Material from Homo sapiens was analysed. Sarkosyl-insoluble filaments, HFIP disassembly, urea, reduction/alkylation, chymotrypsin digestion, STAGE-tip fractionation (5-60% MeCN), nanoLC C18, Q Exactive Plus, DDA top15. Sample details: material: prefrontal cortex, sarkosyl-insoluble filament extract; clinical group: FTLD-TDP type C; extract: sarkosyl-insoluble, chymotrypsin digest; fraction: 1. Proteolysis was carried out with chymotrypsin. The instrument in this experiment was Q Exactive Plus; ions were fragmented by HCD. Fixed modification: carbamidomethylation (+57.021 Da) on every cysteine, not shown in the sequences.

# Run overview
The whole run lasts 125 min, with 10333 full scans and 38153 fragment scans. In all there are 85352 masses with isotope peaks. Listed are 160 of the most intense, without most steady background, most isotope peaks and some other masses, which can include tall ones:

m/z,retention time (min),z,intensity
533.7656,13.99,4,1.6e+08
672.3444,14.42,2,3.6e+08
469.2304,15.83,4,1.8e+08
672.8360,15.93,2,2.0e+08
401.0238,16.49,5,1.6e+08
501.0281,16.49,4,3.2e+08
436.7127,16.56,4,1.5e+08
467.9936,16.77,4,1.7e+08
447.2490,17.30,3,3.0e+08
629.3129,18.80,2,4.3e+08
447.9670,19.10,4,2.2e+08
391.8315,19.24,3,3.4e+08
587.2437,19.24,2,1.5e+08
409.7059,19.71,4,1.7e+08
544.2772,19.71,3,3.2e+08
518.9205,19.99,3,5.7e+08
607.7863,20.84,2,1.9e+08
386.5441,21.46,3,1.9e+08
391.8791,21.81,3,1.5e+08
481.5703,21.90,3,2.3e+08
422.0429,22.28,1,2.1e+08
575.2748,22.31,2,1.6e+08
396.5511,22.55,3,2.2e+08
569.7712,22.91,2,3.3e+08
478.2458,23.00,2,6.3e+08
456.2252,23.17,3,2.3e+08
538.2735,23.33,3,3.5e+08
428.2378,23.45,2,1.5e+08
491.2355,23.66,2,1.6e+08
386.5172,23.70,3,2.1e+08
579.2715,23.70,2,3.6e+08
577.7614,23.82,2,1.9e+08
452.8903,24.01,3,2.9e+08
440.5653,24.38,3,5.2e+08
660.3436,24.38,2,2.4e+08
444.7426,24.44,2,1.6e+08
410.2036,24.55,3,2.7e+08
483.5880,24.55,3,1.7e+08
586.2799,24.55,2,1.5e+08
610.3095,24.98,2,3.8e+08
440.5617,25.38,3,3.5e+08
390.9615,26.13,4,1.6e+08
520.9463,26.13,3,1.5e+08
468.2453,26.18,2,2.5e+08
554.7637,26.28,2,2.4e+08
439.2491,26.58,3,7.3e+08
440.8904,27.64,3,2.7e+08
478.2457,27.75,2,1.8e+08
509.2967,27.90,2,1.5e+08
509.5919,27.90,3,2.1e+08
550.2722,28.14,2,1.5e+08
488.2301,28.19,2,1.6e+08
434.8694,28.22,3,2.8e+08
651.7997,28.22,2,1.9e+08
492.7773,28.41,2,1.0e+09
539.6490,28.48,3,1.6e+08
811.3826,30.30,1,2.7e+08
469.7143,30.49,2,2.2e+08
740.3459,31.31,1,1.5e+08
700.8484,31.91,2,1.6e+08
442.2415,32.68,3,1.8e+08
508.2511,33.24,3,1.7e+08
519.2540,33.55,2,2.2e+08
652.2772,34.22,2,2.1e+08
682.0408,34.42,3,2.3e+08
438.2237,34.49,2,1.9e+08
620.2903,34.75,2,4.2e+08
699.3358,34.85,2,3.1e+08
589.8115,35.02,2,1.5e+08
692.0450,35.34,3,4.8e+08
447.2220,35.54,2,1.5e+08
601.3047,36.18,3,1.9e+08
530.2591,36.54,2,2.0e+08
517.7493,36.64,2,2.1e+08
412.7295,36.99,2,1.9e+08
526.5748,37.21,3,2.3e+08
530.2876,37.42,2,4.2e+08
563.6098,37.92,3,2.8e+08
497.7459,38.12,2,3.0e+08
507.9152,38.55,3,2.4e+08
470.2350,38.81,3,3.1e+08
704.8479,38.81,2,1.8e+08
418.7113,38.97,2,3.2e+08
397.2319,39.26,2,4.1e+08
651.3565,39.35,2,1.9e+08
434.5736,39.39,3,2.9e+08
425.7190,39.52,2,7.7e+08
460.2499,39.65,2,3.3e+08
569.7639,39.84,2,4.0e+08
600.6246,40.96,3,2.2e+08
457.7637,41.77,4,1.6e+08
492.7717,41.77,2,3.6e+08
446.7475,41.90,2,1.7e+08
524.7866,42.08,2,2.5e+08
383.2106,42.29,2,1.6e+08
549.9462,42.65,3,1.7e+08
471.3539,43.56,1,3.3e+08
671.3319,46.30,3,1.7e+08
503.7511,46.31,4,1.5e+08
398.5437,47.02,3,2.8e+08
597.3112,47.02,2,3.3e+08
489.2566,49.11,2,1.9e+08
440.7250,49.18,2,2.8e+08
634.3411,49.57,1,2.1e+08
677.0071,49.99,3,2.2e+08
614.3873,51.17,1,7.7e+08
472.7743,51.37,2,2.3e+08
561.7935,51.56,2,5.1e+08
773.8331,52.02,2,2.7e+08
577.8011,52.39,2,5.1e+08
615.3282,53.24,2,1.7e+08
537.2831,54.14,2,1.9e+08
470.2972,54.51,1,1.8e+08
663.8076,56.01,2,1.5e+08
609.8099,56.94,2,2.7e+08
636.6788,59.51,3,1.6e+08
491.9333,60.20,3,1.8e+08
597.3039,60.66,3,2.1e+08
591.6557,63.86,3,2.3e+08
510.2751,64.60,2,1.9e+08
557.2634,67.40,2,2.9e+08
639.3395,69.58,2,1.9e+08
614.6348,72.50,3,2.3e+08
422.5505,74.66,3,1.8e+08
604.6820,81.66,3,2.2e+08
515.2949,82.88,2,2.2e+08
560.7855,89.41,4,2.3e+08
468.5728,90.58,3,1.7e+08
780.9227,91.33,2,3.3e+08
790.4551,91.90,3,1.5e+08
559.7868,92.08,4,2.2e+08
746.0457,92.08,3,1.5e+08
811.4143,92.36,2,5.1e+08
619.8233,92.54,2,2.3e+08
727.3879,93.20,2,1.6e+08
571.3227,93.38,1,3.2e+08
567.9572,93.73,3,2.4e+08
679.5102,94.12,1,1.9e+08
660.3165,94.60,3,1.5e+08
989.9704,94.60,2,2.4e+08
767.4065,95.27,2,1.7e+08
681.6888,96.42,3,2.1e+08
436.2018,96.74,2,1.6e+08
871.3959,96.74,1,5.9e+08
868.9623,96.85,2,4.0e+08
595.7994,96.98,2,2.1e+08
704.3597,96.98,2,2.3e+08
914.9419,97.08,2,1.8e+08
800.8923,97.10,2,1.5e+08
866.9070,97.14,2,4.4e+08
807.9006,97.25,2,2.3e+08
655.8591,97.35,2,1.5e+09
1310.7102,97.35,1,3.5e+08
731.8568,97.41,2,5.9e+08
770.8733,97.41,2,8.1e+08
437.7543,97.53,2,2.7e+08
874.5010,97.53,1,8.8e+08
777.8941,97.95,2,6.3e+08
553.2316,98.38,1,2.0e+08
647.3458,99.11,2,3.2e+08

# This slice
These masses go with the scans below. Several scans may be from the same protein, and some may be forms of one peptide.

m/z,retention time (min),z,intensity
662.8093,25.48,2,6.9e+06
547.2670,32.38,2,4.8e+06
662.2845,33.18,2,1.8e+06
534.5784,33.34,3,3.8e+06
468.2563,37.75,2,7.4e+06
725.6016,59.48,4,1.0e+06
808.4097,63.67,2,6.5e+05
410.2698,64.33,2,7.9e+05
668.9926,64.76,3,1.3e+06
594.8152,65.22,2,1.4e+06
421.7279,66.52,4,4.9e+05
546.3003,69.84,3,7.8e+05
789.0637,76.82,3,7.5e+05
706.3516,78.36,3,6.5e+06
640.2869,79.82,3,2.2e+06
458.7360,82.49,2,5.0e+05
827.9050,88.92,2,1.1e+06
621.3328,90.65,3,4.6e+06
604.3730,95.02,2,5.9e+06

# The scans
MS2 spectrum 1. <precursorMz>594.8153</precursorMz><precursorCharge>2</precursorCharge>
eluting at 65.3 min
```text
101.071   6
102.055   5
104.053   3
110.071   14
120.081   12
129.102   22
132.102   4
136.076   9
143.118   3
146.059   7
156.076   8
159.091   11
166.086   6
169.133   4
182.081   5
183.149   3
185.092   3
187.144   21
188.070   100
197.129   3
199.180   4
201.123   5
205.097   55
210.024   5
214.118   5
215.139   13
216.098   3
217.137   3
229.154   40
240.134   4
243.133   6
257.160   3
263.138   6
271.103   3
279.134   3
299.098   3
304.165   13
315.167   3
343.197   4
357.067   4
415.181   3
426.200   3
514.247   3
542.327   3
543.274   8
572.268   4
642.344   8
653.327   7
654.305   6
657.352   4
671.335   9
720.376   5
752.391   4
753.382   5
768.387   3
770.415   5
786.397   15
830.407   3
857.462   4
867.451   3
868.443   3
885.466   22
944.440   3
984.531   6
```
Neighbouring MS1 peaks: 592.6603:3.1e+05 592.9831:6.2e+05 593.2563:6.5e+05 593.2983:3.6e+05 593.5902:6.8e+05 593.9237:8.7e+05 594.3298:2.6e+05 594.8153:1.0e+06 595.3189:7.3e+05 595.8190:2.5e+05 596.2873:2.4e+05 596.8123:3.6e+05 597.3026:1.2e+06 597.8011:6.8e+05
Proposed peptide: TIQKADEVVW [99%]
Source protein: Aspartate--tRNA ligase, cytoplasmic (DARS1, P14868)
Peak annotations: 205.097 -> y1 | 885.466 -> b8 | 187.144 -> a2 | 786.397 -> b7 | 215.139 -> b2 | 304.165 -> y2 | 159.091 -> Imm-W | 984.531 -> b9 | 101.071 -> Imm-Q | 102.055 -> Imm-E | 343.197 -> b3 | 657.352 -> b6 | 415.181 -> ADEV internal | 768.387 -> b7-H2O | 542.327 -> b5 | 868.443 -> b8-NH3 | 867.451 -> b8-H2O | 315.167 -> KAD internal | 197.129 -> b2-H2O

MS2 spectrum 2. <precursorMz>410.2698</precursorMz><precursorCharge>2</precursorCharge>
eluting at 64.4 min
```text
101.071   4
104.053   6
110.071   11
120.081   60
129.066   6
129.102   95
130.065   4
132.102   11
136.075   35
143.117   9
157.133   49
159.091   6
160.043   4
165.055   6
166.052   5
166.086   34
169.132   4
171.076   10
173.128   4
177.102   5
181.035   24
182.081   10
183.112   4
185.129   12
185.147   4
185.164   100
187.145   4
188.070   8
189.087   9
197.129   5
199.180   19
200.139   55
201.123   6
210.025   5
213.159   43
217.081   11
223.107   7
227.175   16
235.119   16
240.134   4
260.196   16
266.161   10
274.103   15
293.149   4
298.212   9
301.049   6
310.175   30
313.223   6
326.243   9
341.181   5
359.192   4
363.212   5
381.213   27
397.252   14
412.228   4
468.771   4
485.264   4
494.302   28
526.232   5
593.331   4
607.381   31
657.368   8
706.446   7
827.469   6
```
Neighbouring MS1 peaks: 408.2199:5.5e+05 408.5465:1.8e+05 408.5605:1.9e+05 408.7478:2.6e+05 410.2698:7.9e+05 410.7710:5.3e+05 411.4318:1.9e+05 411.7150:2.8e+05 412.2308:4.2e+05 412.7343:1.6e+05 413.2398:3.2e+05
Proposed peptide: IVIIAKY [98%]
Source protein: NEDD8-activating enzyme E1 regulatory subunit (NAE1, Q13564)
Peak annotations: 185.164 -> a2 | 213.159 -> b2 | 136.075 -> Imm-Y | 607.381 -> y5 | 310.175 -> y2 | 381.213 -> y3 | 182.081 -> y1 | 326.243 -> b3 | 298.212 -> IIA internal | 706.446 -> y6 | 313.223 -> IAK internal | 293.149 -> y2-NH3

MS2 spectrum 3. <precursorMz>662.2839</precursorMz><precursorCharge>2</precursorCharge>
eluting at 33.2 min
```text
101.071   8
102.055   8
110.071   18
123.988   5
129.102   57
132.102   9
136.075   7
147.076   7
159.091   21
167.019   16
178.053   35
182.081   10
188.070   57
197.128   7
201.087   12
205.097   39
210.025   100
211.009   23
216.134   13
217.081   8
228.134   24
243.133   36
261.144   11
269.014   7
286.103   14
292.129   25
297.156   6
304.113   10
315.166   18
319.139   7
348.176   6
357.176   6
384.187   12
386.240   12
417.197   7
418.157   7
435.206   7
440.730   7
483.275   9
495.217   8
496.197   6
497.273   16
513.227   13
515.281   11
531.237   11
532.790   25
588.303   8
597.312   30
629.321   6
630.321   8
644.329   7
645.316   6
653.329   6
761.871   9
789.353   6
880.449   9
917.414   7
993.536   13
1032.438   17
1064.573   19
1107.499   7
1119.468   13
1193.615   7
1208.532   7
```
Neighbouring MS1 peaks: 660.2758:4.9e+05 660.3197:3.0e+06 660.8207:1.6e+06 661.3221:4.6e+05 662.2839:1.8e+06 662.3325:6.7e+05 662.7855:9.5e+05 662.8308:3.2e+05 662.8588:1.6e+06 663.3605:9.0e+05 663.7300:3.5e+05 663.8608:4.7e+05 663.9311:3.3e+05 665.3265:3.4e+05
Proposed peptide: KSAVENCQDSW [99%]
Source protein: 6-phosphogluconate dehydrogenase, decarboxylating (PGD, P52209)
Peak annotations: 205.097 -> y1 | 292.129 -> y2 | 159.091 -> Imm-W | 315.166 -> b6(2+) | 1032.438 -> b9 | 497.273 -> b5-H2O | 1119.468 -> b10 | 216.134 -> b2 | 386.240 -> b4 | 515.281 -> b5 | 101.071 -> Imm-Q | 102.055 -> Imm-E | 917.414 -> b8 | 789.353 -> b7 | 629.321 -> b6
Apparently also in the isolation window: KKVHEEEIAEL, charge 2, m/z 662.86; its peaks: 132.102 -> y1 | 261.144 -> y2 | 880.449 -> b7 | 993.536 -> b8 | 1064.573 -> b9 | 1193.615 -> b10

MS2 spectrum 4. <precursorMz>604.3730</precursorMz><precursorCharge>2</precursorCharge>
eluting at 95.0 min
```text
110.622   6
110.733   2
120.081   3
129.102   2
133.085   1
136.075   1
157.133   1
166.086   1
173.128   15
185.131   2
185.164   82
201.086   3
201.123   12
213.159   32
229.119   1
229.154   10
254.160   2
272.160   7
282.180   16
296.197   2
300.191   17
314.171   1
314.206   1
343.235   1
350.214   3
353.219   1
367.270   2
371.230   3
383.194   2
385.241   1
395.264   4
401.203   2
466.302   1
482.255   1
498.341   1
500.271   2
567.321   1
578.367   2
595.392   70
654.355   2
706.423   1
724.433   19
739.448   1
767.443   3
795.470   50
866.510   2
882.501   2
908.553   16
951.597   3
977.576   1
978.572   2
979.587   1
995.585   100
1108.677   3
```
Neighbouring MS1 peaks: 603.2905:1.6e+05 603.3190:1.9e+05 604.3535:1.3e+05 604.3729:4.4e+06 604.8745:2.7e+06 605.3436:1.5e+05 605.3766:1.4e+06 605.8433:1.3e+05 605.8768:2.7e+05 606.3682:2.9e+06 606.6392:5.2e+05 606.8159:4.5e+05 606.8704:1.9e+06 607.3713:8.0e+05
Proposed peptide: VISLAEPRLPL [99%]
Source protein: Aspartate--tRNA ligase, cytoplasmic (DARS1, P14868)
Peak annotations: 995.585 -> y9 | 185.164 -> a2 | 595.392 -> y5 | 795.470 -> y7 | 213.159 -> b2 | 724.433 -> y6 | 300.191 -> b3 | 282.180 -> b3-H2O | 908.553 -> y8 | 173.128 -> IS-CO internal | 201.123 -> IS internal | 229.154 -> y2 | 272.160 -> SLA internal | 395.264 -> b4-H2O | 201.086 -> AE internal | 1108.677 -> y10 | 951.597 -> a9 | 401.203 -> SLAE internal | 296.197 -> ISL-H2O internal | 866.510 -> b8 | 578.367 -> y5-NH3 | 254.160 -> PR internal | 978.572 -> y9-H2O iso1 | 977.576 -> y9-H2O | 979.587 -> b9 | 706.423 -> y6-H2O | 314.206 -> ISL internal | 385.241 -> ISLA internal | 314.171 -> LAE internal | 498.341 -> y4 | 466.302 -> b5-H2O

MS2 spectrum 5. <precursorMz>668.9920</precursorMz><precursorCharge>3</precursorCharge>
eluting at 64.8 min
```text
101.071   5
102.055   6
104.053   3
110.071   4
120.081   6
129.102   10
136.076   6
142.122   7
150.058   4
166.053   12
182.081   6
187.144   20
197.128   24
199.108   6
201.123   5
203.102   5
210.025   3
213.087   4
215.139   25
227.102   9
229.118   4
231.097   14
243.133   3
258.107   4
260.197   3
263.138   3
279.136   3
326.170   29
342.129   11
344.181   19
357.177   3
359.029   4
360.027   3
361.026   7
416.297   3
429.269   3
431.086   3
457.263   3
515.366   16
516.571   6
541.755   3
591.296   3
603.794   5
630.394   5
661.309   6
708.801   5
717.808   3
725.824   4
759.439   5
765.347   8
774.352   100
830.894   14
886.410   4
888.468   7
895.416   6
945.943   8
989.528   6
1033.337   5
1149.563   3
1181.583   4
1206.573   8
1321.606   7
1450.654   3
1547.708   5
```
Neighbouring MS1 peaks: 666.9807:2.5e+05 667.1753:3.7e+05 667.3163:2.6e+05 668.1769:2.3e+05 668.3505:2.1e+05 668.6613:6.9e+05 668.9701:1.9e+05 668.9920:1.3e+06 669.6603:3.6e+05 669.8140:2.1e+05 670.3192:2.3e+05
Proposed peptide: ITELPEDGCTEEDVRKL picked at isotope +1 [99%]
Source protein: Zinc finger protein 638 (ZNF638, Q14966)
Peak annotations: 774.352 -> y13(2+) | 326.170 -> b3-H2O | 215.139 -> b2 | 197.128 -> b2-H2O | 187.144 -> a2 | 344.181 -> b3 | 515.366 -> y4 | 830.894 -> y14(2+) | 231.097 -> TE internal | 342.129 -> PED internal | 227.102 -> PE internal | 1206.573 -> y10 | 945.943 -> y16(2+) | 765.347 -> y13-H2O(2+) | 888.468 -> y7 | 1321.606 -> y11 | 102.055 -> Imm-E | 661.309 -> y11(2+) | 989.528 -> y8 | 199.108 -> PE-CO internal | 895.416 -> y15(2+) | 603.794 -> y10(2+) | 203.102 -> TE-CO internal | 759.439 -> y6 | 630.394 -> y5 | 1547.708 -> y13 | 213.087 -> TE-H2O internal | 886.410 -> y15-H2O(2+) | 725.824 -> y12(2+) | 457.263 -> b4 | 416.297 -> y3 | 243.133 -> EL internal | 1149.563 -> y9 | 429.269 -> a4 | 260.197 -> y2 | 1450.654 -> y12

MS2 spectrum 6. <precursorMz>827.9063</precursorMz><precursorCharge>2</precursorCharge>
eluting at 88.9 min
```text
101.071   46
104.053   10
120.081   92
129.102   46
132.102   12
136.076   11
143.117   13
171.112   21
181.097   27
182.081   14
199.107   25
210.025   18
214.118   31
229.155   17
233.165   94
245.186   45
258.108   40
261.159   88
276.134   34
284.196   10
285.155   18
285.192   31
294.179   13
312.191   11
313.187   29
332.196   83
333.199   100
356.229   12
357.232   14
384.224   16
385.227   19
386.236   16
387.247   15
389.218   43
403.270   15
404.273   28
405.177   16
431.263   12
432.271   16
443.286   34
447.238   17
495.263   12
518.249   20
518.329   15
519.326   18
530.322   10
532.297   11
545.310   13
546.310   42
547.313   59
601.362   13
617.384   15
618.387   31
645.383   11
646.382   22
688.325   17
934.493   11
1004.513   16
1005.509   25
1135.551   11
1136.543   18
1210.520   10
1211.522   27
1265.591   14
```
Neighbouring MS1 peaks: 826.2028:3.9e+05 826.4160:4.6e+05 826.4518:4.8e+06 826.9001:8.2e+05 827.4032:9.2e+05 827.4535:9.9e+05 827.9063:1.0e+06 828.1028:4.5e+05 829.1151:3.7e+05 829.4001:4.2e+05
Proposed peptide: IFQEMADKCSPTLL picked at isotope +2 [99%]
Source protein: Coatomer subunit epsilon (COPE, O14579)
Peak annotations: 233.165 -> a2 | 120.081 -> Imm-F | 261.159 -> b2 | 101.071 -> Imm-Q | 245.186 -> y2 | 389.218 -> b3 | 443.286 -> y4 | 1211.522 -> b10 iso1 | 1005.509 -> y9 iso1 | 1004.513 -> y9 | 405.177 -> FQE internal | 294.179 -> PTL-H2O internal | 132.102 -> y1 | 312.191 -> PTL internal | 1135.551 -> y10 | 104.053 -> Imm-M | 530.322 -> y5 | 1210.520 -> b10

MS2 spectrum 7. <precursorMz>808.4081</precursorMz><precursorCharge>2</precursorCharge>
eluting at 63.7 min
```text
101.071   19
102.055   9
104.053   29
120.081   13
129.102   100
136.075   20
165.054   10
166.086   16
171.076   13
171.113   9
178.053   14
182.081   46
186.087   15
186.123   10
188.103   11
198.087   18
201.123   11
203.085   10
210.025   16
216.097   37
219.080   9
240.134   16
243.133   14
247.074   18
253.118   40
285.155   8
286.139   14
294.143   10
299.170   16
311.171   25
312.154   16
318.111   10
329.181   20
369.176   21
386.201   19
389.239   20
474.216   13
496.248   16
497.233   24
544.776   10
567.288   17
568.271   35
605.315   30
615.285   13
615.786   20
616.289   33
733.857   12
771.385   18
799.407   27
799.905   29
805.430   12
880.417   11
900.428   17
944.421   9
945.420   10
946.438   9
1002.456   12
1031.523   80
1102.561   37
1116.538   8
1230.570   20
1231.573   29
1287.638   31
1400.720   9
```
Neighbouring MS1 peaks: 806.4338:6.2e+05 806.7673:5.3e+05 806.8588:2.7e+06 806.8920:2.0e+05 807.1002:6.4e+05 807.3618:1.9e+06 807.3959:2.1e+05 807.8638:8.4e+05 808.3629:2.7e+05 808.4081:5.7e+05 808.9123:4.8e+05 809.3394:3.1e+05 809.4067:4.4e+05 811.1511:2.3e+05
Proposed peptide: QSIGQAPESISEKEL [99%]
Source protein: NEDD8-activating enzyme E1 regulatory subunit (NAE1, Q13564)
Peak annotations: 1031.523 -> y9 | 216.097 -> b2 | 1102.561 -> y10 | 568.271 -> b6-NH3 | 1287.638 -> y12 | 605.315 -> y5 | 799.905 -> p-NH3(2+) | 799.407 -> p-H2O(2+) | 311.171 -> b3-H2O | 497.233 -> b5-NH3 | 369.176 -> b4-NH3 | 329.181 -> b3 | 389.239 -> y3 | 101.071 -> a1 | 386.201 -> b4 | 198.087 -> b2-H2O | 567.288 -> b6-H2O | 299.170 -> IGQ internal | 312.154 -> b3-NH3 | 496.248 -> b5-H2O | 186.087 -> GQ internal | 243.133 -> y2-H2O | 474.216 -> SEKE internal | 805.430 -> y7 | 733.857 -> b14-H2O(2+) | 201.123 -> SI internal | 188.103 -> a2 | 880.417 -> b9-H2O | 102.055 -> Imm-E | 1400.720 -> y13 | 171.113 -> IG internal

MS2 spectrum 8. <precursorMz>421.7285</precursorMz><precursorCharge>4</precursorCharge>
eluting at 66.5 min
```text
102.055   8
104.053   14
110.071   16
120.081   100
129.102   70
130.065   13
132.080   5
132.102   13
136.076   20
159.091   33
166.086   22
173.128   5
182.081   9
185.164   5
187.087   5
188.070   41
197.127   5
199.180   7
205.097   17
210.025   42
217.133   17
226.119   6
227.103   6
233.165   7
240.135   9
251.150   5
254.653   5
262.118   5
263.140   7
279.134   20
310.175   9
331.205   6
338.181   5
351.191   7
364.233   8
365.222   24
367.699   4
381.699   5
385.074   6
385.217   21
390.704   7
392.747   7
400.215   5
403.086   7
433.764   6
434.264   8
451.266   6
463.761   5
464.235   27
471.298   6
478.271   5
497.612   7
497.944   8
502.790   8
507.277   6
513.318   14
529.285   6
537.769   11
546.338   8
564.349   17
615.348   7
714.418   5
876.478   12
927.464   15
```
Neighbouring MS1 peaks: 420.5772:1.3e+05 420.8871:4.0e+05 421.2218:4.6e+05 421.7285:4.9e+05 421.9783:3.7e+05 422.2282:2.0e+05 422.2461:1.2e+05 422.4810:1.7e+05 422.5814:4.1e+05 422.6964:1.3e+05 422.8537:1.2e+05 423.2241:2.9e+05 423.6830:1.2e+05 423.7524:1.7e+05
Proposed peptide: RLDKPFPELREHF [99%]
Source protein: NEDD8-activating enzyme E1 regulatory subunit (NAE1, Q13564)
Peak annotations: 120.081 -> Imm-F | 464.235 -> y7(2+) | 166.086 -> y1 | 385.217 -> b3 | 110.071 -> Imm-H | 927.464 -> y7 | 513.318 -> b4 | 537.769 -> y8(2+) | 102.055 -> Imm-E | 351.191 -> y5(2+)

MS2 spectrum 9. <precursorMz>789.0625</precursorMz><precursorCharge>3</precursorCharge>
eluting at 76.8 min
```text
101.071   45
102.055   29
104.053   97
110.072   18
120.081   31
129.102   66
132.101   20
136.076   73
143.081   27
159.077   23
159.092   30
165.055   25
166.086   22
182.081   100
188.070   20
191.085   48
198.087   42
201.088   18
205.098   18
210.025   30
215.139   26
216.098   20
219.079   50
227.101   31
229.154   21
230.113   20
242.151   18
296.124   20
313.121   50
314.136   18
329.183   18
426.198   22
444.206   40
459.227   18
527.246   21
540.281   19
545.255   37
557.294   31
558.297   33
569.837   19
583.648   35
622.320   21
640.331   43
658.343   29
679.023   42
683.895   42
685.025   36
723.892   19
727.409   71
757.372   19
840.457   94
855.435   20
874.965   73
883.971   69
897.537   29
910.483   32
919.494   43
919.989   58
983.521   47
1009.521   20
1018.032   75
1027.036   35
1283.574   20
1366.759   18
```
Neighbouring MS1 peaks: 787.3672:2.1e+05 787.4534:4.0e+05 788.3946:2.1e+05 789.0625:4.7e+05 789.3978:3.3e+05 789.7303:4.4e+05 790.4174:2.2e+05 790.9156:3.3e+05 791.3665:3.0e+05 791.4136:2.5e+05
Proposed peptide: ISNRNKAILQLDSPESAQSMY [99%]
Source protein: Zinc finger protein 638 (ZNF638, Q14966)
Peak annotations: 182.081 -> y1 | 104.053 -> Imm-M | 840.457 -> b15(2+) | 1018.032 -> b19-H2O(2+) | 136.076 -> Imm-Y | 874.965 -> b16-H2O(2+) | 727.409 -> b13(2+) | 883.971 -> b16(2+) | 919.989 -> b17(2+) iso1 | 219.079 -> SM internal | 313.121 -> y2 | 191.085 -> SM-CO internal | 983.521 -> b18(2+) | 101.071 -> Imm-Q | 919.494 -> b17(2+) | 683.895 -> b12(2+) | 198.087 -> QS-H2O internal | 444.206 -> QLDS internal | 1027.036 -> b19(2+) | 910.483 -> b17-H2O(2+) | 227.101 -> PE internal | 102.055 -> Imm-E | 159.077 -> SA internal | 296.124 -> SPE-H2O internal | 216.098 -> QS internal | 569.837 -> b10(2+) | 242.151 -> LQ internal | 314.136 -> SPE internal

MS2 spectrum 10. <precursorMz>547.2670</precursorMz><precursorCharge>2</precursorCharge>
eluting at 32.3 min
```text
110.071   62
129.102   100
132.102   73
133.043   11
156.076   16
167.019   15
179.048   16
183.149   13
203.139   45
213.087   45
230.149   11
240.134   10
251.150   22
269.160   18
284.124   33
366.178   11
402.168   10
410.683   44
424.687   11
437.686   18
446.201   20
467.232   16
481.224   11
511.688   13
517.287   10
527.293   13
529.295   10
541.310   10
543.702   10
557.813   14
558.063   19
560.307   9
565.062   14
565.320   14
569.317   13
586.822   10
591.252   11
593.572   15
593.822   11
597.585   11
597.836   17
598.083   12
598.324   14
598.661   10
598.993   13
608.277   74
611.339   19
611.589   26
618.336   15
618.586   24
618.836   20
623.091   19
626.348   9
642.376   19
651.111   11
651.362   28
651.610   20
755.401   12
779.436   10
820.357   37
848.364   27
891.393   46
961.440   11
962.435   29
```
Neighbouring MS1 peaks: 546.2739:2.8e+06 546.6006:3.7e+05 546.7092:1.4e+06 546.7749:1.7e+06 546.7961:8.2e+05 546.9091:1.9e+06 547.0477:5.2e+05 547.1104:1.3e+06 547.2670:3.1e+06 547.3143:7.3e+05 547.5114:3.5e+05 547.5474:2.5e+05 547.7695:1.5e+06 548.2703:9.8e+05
Proposed peptide: LHDQNPDAAL [99%]
Source protein: Coatomer subunit epsilon (COPE, O14579)
Peak annotations: 608.277 -> b5 | 132.102 -> y1 | 110.071 -> Imm-H | 891.393 -> b8 | 203.139 -> y2 | 410.683 -> b7(2+) | 820.357 -> b7 | 284.124 -> PDA internal | 962.435 -> b9 | 251.150 -> b2 | 446.201 -> b8(2+) | 437.686 -> b8-NH3(2+) | 366.178 -> b3 | 591.252 -> b5-NH3 | 402.168 -> b7-NH3(2+)

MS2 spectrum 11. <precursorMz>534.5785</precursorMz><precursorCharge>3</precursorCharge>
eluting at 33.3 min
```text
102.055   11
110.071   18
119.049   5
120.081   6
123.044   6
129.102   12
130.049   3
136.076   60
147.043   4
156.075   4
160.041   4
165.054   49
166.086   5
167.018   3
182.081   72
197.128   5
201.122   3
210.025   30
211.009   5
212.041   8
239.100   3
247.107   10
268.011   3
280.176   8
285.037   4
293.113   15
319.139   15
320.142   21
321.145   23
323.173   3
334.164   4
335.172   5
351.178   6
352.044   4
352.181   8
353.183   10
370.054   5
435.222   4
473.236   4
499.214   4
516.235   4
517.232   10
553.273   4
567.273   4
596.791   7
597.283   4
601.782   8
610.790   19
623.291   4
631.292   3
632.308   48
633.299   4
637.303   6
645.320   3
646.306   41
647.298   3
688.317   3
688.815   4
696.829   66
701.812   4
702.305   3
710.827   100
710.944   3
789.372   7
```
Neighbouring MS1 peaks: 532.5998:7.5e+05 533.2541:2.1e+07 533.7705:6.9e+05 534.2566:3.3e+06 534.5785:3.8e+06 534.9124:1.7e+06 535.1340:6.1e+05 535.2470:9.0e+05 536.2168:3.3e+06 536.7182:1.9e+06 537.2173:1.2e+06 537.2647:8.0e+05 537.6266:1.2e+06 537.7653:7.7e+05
Proposed peptide: SSLRETDRGMSAEY [90%]
Source protein: Sorting and assembly machinery component 50 homolog (SAMM50, Q9Y512)
Peak annotations: 710.827 -> b13(2+) | 182.081 -> y1 | 136.076 -> Imm-Y | 646.306 -> b12(2+) | 610.790 -> b11(2+) | 293.113 -> y2-H2O | 102.055 -> Imm-E | 601.782 -> b11-H2O(2+) | 789.372 -> b7 | 637.303 -> b12-H2O(2+) | 567.273 -> b10(2+) | 473.236 -> b8(2+) | 201.122 -> SL internal

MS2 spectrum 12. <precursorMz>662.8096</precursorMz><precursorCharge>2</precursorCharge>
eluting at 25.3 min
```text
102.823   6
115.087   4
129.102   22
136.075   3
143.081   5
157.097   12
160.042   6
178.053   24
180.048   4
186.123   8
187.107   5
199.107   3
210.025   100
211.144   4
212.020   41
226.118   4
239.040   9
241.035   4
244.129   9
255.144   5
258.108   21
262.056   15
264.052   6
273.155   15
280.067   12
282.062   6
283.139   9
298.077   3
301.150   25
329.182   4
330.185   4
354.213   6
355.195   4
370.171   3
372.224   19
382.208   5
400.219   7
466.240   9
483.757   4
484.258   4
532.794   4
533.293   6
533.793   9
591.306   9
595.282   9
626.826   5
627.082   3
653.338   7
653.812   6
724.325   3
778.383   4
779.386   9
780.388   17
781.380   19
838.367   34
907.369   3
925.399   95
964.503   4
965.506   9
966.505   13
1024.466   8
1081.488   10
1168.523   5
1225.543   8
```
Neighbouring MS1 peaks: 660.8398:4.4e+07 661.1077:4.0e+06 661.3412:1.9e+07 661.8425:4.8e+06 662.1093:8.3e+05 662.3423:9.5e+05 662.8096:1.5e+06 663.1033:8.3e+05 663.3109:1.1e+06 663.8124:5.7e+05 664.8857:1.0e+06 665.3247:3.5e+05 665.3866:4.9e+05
Proposed peptide: VGSGVSGGEEGARY [99%]
Source protein: 6-phosphogluconate dehydrogenase, decarboxylating (PGD, P52209)
Peak annotations: 925.399 -> y9 | 838.367 -> y8 | 301.150 -> b4 | 129.102 -> a2 | 258.108 -> EGA internal | 372.224 -> a5 | 273.155 -> a4 | 157.097 -> b2 | 1081.488 -> y11 | 244.129 -> b3 | 283.139 -> b4-H2O | 466.240 -> y4 | 595.282 -> y5 | 1225.543 -> y13 | 1024.466 -> y10 | 400.219 -> b5 | 382.208 -> b5-H2O | 1168.523 -> y12 | 226.118 -> b3-H2O | 136.075 -> Imm-Y | 724.325 -> y6

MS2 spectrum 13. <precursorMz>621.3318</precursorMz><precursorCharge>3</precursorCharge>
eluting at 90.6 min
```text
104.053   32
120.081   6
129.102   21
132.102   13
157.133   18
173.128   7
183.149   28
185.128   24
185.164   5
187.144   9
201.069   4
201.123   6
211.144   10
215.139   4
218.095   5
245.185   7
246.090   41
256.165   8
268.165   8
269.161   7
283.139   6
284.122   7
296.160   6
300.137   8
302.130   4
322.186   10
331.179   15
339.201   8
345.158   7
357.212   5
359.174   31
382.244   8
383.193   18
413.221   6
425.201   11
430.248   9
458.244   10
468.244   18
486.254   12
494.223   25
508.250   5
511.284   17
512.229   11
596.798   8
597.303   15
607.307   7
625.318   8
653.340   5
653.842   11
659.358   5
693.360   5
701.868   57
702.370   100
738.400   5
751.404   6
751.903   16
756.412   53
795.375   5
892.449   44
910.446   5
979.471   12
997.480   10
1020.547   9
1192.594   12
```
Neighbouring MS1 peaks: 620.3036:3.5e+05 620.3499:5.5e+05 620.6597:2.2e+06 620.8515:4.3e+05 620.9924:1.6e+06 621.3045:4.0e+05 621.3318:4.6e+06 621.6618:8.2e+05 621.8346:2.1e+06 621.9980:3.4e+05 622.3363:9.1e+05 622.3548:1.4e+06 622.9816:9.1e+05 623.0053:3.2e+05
Proposed peptide: GGMLVPIGDKPSSIADRF picked at isotope +2 [99%]
Source protein: Sorting and assembly machinery component 50 homolog (SAMM50, Q9Y512)
Peak annotations: 702.370 -> y13(2+) iso1 | 701.868 -> y13(2+) | 892.449 -> y8 | 246.090 -> b3 | 104.053 -> Imm-M | 359.174 -> b4 | 383.193 -> PIGD internal | 511.284 -> PIGDK internal | 751.903 -> y14(2+) iso1 | 331.179 -> a4 | 597.303 -> y11(2+) iso1 | 1192.594 -> y11 | 653.842 -> y12(2+) iso1 | 322.186 -> y2 | 458.244 -> b5 | 1020.547 -> y9 | 430.248 -> a5 | 596.798 -> y11(2+) | 268.165 -> PIG internal | 751.404 -> y14(2+) | 120.081 -> Imm-F | 508.250 -> y4 | 218.095 -> a3 | 653.340 -> y12(2+) | 693.360 -> y13-NH3(2+)

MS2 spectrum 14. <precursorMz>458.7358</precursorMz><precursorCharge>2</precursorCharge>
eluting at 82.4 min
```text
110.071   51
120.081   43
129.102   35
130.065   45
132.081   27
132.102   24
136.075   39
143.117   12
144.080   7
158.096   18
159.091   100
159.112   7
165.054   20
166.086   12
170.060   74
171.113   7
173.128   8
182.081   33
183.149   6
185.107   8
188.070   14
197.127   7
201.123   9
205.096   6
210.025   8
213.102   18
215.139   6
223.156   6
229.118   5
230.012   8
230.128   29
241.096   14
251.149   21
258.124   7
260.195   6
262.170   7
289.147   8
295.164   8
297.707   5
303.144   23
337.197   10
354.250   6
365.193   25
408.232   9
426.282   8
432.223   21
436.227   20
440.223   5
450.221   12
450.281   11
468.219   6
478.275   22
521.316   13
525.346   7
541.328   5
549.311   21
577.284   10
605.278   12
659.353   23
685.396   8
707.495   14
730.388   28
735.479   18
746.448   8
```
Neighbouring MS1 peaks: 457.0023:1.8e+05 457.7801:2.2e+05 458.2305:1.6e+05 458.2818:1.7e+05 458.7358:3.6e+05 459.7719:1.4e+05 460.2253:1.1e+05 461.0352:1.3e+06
Proposed peptide: WAGGLHLY [95%]
Source protein: Sorting and assembly machinery component 50 homolog (SAMM50, Q9Y512)
Peak annotations: 159.091 -> Imm-W | 110.071 -> Imm-H | 136.075 -> Imm-Y | 182.081 -> y1 | 230.128 -> a2 | 730.388 -> y7 | 365.193 -> GGLH internal | 659.353 -> y6 | 432.223 -> y3 | 450.221 -> p-NH3(2+) | 295.164 -> y2 | 258.124 -> b2

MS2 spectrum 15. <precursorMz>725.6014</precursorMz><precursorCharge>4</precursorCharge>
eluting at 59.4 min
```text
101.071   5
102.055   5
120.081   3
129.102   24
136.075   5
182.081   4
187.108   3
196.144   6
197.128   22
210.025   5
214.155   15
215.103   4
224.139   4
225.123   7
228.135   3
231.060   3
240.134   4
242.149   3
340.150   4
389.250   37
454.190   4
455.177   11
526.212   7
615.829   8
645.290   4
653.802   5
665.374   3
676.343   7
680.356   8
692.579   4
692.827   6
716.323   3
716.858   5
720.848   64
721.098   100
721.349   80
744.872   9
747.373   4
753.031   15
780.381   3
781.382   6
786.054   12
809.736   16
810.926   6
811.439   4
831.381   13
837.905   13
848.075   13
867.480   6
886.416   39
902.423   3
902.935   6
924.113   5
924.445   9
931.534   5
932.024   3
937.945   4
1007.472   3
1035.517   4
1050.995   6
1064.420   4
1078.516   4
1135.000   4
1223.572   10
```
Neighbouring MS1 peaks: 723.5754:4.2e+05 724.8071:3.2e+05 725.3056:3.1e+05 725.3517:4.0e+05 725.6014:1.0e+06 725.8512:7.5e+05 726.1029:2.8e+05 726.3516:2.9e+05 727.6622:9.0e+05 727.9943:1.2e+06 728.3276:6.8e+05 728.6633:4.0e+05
Proposed peptide: QLDDAVRPEAEGEEEGRATVNQDTRL picked at isotope +1 [99%]
Source protein: Aspartate--tRNA ligase, cytoplasmic (DARS1, P14868)
Peak annotations: 721.098 -> p-NH3(4+) | 721.349 -> p-NH3(4+) iso1 | 720.848 -> p-H2O(4+) | 886.416 -> y24(3+) | 389.250 -> y3 | 809.736 -> y22(3+) | 753.031 -> y20(3+) | 214.155 -> a2 | 837.905 -> y15(2+) | 848.075 -> y23(3+) | 786.054 -> y21(3+) | 455.177 -> b4-NH3 | 924.445 -> y25(3+) iso1 | 744.872 -> y13(2+) | 680.356 -> y12(2+) | 615.829 -> y11(2+) | 526.212 -> b5-NH3 | 225.123 -> b2-NH3 | 781.382 -> b7-NH3 | 1050.995 -> y19(2+) | 101.071 -> a1 | 102.055 -> Imm-E | 924.113 -> y25(3+) | 340.150 -> b3-NH3 | 1078.516 -> b10-NH3 | 224.139 -> b2-H2O | 937.945 -> y17(2+) | 454.190 -> b4-H2O | 242.149 -> b2 | 902.423 -> y16(2+) | 231.060 -> DD internal | 1007.472 -> b9-NH3

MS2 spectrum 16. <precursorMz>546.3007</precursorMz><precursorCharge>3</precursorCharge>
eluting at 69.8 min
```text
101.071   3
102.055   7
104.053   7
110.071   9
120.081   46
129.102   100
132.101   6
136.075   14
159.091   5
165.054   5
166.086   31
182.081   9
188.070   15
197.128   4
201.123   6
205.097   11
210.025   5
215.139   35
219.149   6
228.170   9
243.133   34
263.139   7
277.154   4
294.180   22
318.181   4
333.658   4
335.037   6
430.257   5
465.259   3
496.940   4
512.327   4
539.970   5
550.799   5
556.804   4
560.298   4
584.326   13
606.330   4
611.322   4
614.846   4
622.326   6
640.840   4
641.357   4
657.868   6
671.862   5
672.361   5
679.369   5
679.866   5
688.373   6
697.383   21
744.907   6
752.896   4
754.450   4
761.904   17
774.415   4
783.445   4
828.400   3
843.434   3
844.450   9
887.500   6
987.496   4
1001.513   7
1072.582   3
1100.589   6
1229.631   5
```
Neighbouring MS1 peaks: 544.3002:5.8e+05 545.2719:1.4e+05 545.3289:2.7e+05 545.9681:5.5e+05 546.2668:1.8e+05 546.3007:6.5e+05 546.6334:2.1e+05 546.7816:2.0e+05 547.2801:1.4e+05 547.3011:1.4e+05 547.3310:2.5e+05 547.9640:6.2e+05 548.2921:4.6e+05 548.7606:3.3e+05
Proposed peptide: IEINRKAAESMVKF picked at isotope +1 [99%]
Source protein: Zinc finger protein 638 (ZNF638, Q14966)
Peak annotations: 120.081 -> Imm-F | 215.139 -> a2 | 243.133 -> b2 | 166.086 -> y1 | 294.180 -> y2 | 697.383 -> y12(2+) | 761.904 -> y13(2+) | 228.170 -> VK internal | 102.055 -> Imm-E | 104.053 -> Imm-M | 622.326 -> b11(2+) | 688.373 -> y12-H2O(2+) | 672.361 -> b12(2+) iso1 | 671.862 -> b12(2+) | 197.128 -> y3(2+) | 277.154 -> y2-NH3 | 752.896 -> y13-H2O(2+) | 556.804 -> b10(2+) | 640.840 -> y11(2+) | 611.322 -> y5 | 754.450 -> b6 | 512.327 -> INRK internal | 465.259 -> y12(3+)

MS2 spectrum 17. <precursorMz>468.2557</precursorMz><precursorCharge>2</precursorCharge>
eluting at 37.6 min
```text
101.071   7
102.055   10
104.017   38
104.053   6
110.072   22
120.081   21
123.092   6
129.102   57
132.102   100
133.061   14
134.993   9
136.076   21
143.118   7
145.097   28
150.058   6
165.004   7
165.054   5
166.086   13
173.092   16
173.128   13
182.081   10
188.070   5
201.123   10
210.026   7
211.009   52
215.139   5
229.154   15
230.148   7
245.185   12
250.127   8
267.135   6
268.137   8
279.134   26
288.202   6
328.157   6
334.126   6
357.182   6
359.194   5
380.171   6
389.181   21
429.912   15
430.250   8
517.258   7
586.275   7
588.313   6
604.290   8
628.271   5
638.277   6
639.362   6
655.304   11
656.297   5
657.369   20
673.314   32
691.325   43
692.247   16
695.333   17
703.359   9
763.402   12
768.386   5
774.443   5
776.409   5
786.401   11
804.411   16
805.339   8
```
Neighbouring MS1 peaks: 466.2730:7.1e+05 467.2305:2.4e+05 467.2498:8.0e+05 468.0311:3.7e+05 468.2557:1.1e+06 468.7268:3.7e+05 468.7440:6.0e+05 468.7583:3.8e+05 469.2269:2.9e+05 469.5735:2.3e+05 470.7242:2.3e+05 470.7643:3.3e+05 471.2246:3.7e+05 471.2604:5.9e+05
Proposed peptide: TKESASSIL [99%]
Source protein: Zinc finger protein 638 (ZNF638, Q14966)
Peak annotations: 132.102 -> y1 | 691.325 -> b7 | 673.314 -> b7-H2O | 804.411 -> b8 | 245.185 -> y2 | 786.401 -> b8-H2O | 102.055 -> Imm-E | 604.290 -> b6 | 250.127 -> b5-H2O(2+) | 517.258 -> b5 | 230.148 -> b2 | 586.275 -> b6-H2O | 776.409 -> a8 | 359.194 -> b3

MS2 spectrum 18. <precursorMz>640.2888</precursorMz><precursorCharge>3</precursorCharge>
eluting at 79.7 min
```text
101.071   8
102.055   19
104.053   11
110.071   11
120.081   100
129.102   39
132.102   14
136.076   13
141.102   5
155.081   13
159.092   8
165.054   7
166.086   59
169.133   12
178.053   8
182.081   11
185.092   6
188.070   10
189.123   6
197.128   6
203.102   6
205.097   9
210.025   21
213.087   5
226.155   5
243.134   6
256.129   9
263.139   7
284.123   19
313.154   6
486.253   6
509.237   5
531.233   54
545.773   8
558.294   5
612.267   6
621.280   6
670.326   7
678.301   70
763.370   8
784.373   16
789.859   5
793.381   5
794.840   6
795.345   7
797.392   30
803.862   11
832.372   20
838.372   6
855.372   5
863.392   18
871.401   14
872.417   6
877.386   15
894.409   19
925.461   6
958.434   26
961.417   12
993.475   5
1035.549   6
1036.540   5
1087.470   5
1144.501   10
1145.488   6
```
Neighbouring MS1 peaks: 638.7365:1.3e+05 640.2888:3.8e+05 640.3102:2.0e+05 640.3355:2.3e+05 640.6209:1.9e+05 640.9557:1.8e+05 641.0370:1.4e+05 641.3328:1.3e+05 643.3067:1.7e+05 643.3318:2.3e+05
Proposed peptide: RQMDFPGESSNNRSFF [99%]
Source protein: Zinc finger protein 638 (ZNF638, Q14966)
Peak annotations: 120.081 -> Imm-F | 678.301 -> b5 | 166.086 -> y1 | 531.233 -> b4 | 958.434 -> y8 | 832.372 -> b7 | 284.123 -> PGE internal | 102.055 -> Imm-E | 784.373 -> y6 | 877.386 -> b15(2+) | 871.401 -> y7 | 155.081 -> PG internal | 961.417 -> b8 | 104.053 -> Imm-M | 803.862 -> b14(2+) | 1144.501 -> y10 | 101.071 -> Imm-Q | 795.345 -> b14-NH3(2+) | 670.326 -> y5 | 621.280 -> y11(2+) | 612.267 -> y11-H2O(2+) | 313.154 -> y2 | 794.840 -> b14-H2O(2+) | 1087.470 -> y9

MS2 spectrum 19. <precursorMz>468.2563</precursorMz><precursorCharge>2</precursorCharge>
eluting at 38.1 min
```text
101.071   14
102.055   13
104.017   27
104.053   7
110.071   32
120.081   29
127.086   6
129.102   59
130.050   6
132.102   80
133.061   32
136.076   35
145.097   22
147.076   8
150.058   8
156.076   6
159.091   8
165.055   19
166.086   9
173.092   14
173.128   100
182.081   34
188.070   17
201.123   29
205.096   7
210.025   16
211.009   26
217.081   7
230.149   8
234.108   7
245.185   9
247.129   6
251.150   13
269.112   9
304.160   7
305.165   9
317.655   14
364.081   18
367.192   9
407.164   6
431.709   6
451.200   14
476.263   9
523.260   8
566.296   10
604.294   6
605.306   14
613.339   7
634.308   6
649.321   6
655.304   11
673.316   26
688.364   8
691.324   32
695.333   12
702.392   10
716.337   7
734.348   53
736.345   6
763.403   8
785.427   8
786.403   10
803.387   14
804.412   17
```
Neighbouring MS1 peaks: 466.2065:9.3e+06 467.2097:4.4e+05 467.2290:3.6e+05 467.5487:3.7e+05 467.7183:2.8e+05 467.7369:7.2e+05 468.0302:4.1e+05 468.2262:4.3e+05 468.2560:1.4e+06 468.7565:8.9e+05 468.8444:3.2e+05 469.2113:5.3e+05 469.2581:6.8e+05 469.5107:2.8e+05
Same precursor as scan 17. Shared peaks include that scan's b2, b6, b7, b8, y1 and y2.
Proposed peptide: TKESASSIL [99%]
Source protein: Zinc finger protein 638 (ZNF638, Q14966)
Peak annotations: 132.102 -> y1 | 691.324 -> b7 | 673.316 -> b7-H2O | 804.412 -> b8 | 102.055 -> Imm-E | 786.403 -> b8-H2O | 245.185 -> y2 | 230.149 -> b2 | 604.294 -> b6

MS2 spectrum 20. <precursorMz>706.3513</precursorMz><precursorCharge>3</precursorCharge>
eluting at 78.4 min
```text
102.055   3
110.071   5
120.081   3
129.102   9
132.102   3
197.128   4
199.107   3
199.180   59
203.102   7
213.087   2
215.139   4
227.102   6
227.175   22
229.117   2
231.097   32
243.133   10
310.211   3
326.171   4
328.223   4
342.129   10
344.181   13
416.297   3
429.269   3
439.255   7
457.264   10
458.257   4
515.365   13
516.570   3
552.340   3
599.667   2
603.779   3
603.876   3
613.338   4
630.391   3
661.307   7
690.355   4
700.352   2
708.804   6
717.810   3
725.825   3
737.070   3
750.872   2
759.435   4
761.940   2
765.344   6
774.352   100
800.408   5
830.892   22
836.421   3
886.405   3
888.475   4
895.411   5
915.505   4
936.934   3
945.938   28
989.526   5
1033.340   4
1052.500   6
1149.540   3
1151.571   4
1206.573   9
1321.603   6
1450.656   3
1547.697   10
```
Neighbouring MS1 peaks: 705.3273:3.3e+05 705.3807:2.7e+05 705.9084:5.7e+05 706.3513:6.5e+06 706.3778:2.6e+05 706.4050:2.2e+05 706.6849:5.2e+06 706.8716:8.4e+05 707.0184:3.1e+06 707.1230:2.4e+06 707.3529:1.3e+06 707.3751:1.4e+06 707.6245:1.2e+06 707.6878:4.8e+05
Proposed peptide: LITELPEDGCTEEDVRKL [99%]
Source protein: Zinc finger protein 638 (ZNF638, Q14966)
Peak annotations: 774.352 -> y13(2+) | 199.180 -> a2 | 231.097 -> TE internal | 945.938 -> y16(2+) | 830.892 -> y14(2+) | 227.175 -> b2 | 515.365 -> y4 | 344.181 -> ITE internal | 1547.697 -> y13 | 457.264 -> b4 | 243.133 -> EL internal | 342.129 -> PED internal | 1206.573 -> y10 | 203.102 -> TE-CO internal | 661.307 -> y11(2+) | 439.255 -> b4-H2O | 1321.603 -> y11 | 227.102 -> PE internal | 765.344 -> y13-H2O(2+) | 989.526 -> y8 | 895.411 -> y15(2+) | 326.171 -> ITE-H2O internal | 215.139 -> IT internal | 759.435 -> y6 | 328.223 -> b3 | 197.128 -> IT-H2O internal | 888.475 -> y7 | 416.297 -> y3 | 630.391 -> y5 | 725.825 -> y12(2+) | 102.055 -> Imm-E | 1450.656 -> y12 | 886.405 -> y15-H2O(2+) | 310.211 -> b3-H2O | 936.934 -> y16-H2O(2+) | 132.102 -> y1 | 429.269 -> a4 | 552.340 -> b5-H2O | 199.107 -> PE-CO internal | 213.087 -> TE-H2O internal | 700.352 -> p-H2O(3+)

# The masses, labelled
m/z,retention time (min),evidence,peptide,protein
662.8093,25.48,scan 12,VGSGVSGGEEGARY,PGD
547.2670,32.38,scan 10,LHDQNPDAAL,COPE
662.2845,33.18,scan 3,KSAVENCQDSW,PGD
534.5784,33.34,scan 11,SSLRETDRGMSAEY,SAMM50
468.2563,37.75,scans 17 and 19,TKESASSIL,ZNF638
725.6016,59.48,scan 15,QLDDAVRPEAEGEEEGRATVNQDTRL picked at isotope +1,DARS1
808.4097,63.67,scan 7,QSIGQAPESISEKEL,NAE1
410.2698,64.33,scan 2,IVIIAKY,NAE1
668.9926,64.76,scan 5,ITELPEDGCTEEDVRKL picked at isotope +1,ZNF638
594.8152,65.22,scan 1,TIQKADEVVW,DARS1
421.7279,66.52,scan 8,RLDKPFPELREHF,NAE1
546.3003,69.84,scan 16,IEINRKAAESMVKF picked at isotope +1,ZNF638
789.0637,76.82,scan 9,ISNRNKAILQLDSPESAQSMY,ZNF638
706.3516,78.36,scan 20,LITELPEDGCTEEDVRKL,ZNF638
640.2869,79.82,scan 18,RQMDFPGESSNNRSFF,ZNF638
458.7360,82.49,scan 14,WAGGLHLY,SAMM50
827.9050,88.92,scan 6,IFQEMADKCSPTLL picked at isotope +2,COPE
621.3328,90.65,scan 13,GGMLVPIGDKPSSIADRF picked at isotope +2,SAMM50
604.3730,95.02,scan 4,VISLAEPRLPL,DARS1

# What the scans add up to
- Scans 1, 4 and 15: 3 peptides of Aspartate--tRNA ligase, cytoplasmic (DARS1, P14868). These scans cover residues 52-61 and 144-180 of its 501 residues.
- Scans 2, 7 and 8: 3 peptides of NEDD8-activating enzyme E1 regulatory subunit (NAE1, Q13564). These scans cover residues 184-196, 215-221 and 366-380 of its 534 residues.
- Scans 3 and 12: 2 peptides of 6-phosphogluconate dehydrogenase, decarboxylating (PGD, P52209). These scans cover residues 124-137 and 396-406 of its 483 residues.
- Scans 5, 9, 16, 17, 18, 19 and 20: 6 peptides of Zinc finger protein 638 (ZNF638, Q14966). These scans cover residues 136-144, 270-285, 679-696, 946-959 and 1040-1060 of its 1978 residues.
- Scans 6 and 10: 2 peptides of Coatomer subunit epsilon (COPE, O14579). These scans cover residues 128-137 and 204-217 of its 308 residues.
- Scans 11, 13 and 14: 3 peptides of Sorting and assembly machinery component 50 homolog (SAMM50, Q9Y512). These scans cover residues 202-215, 320-337 and 368-375 of its 469 residues.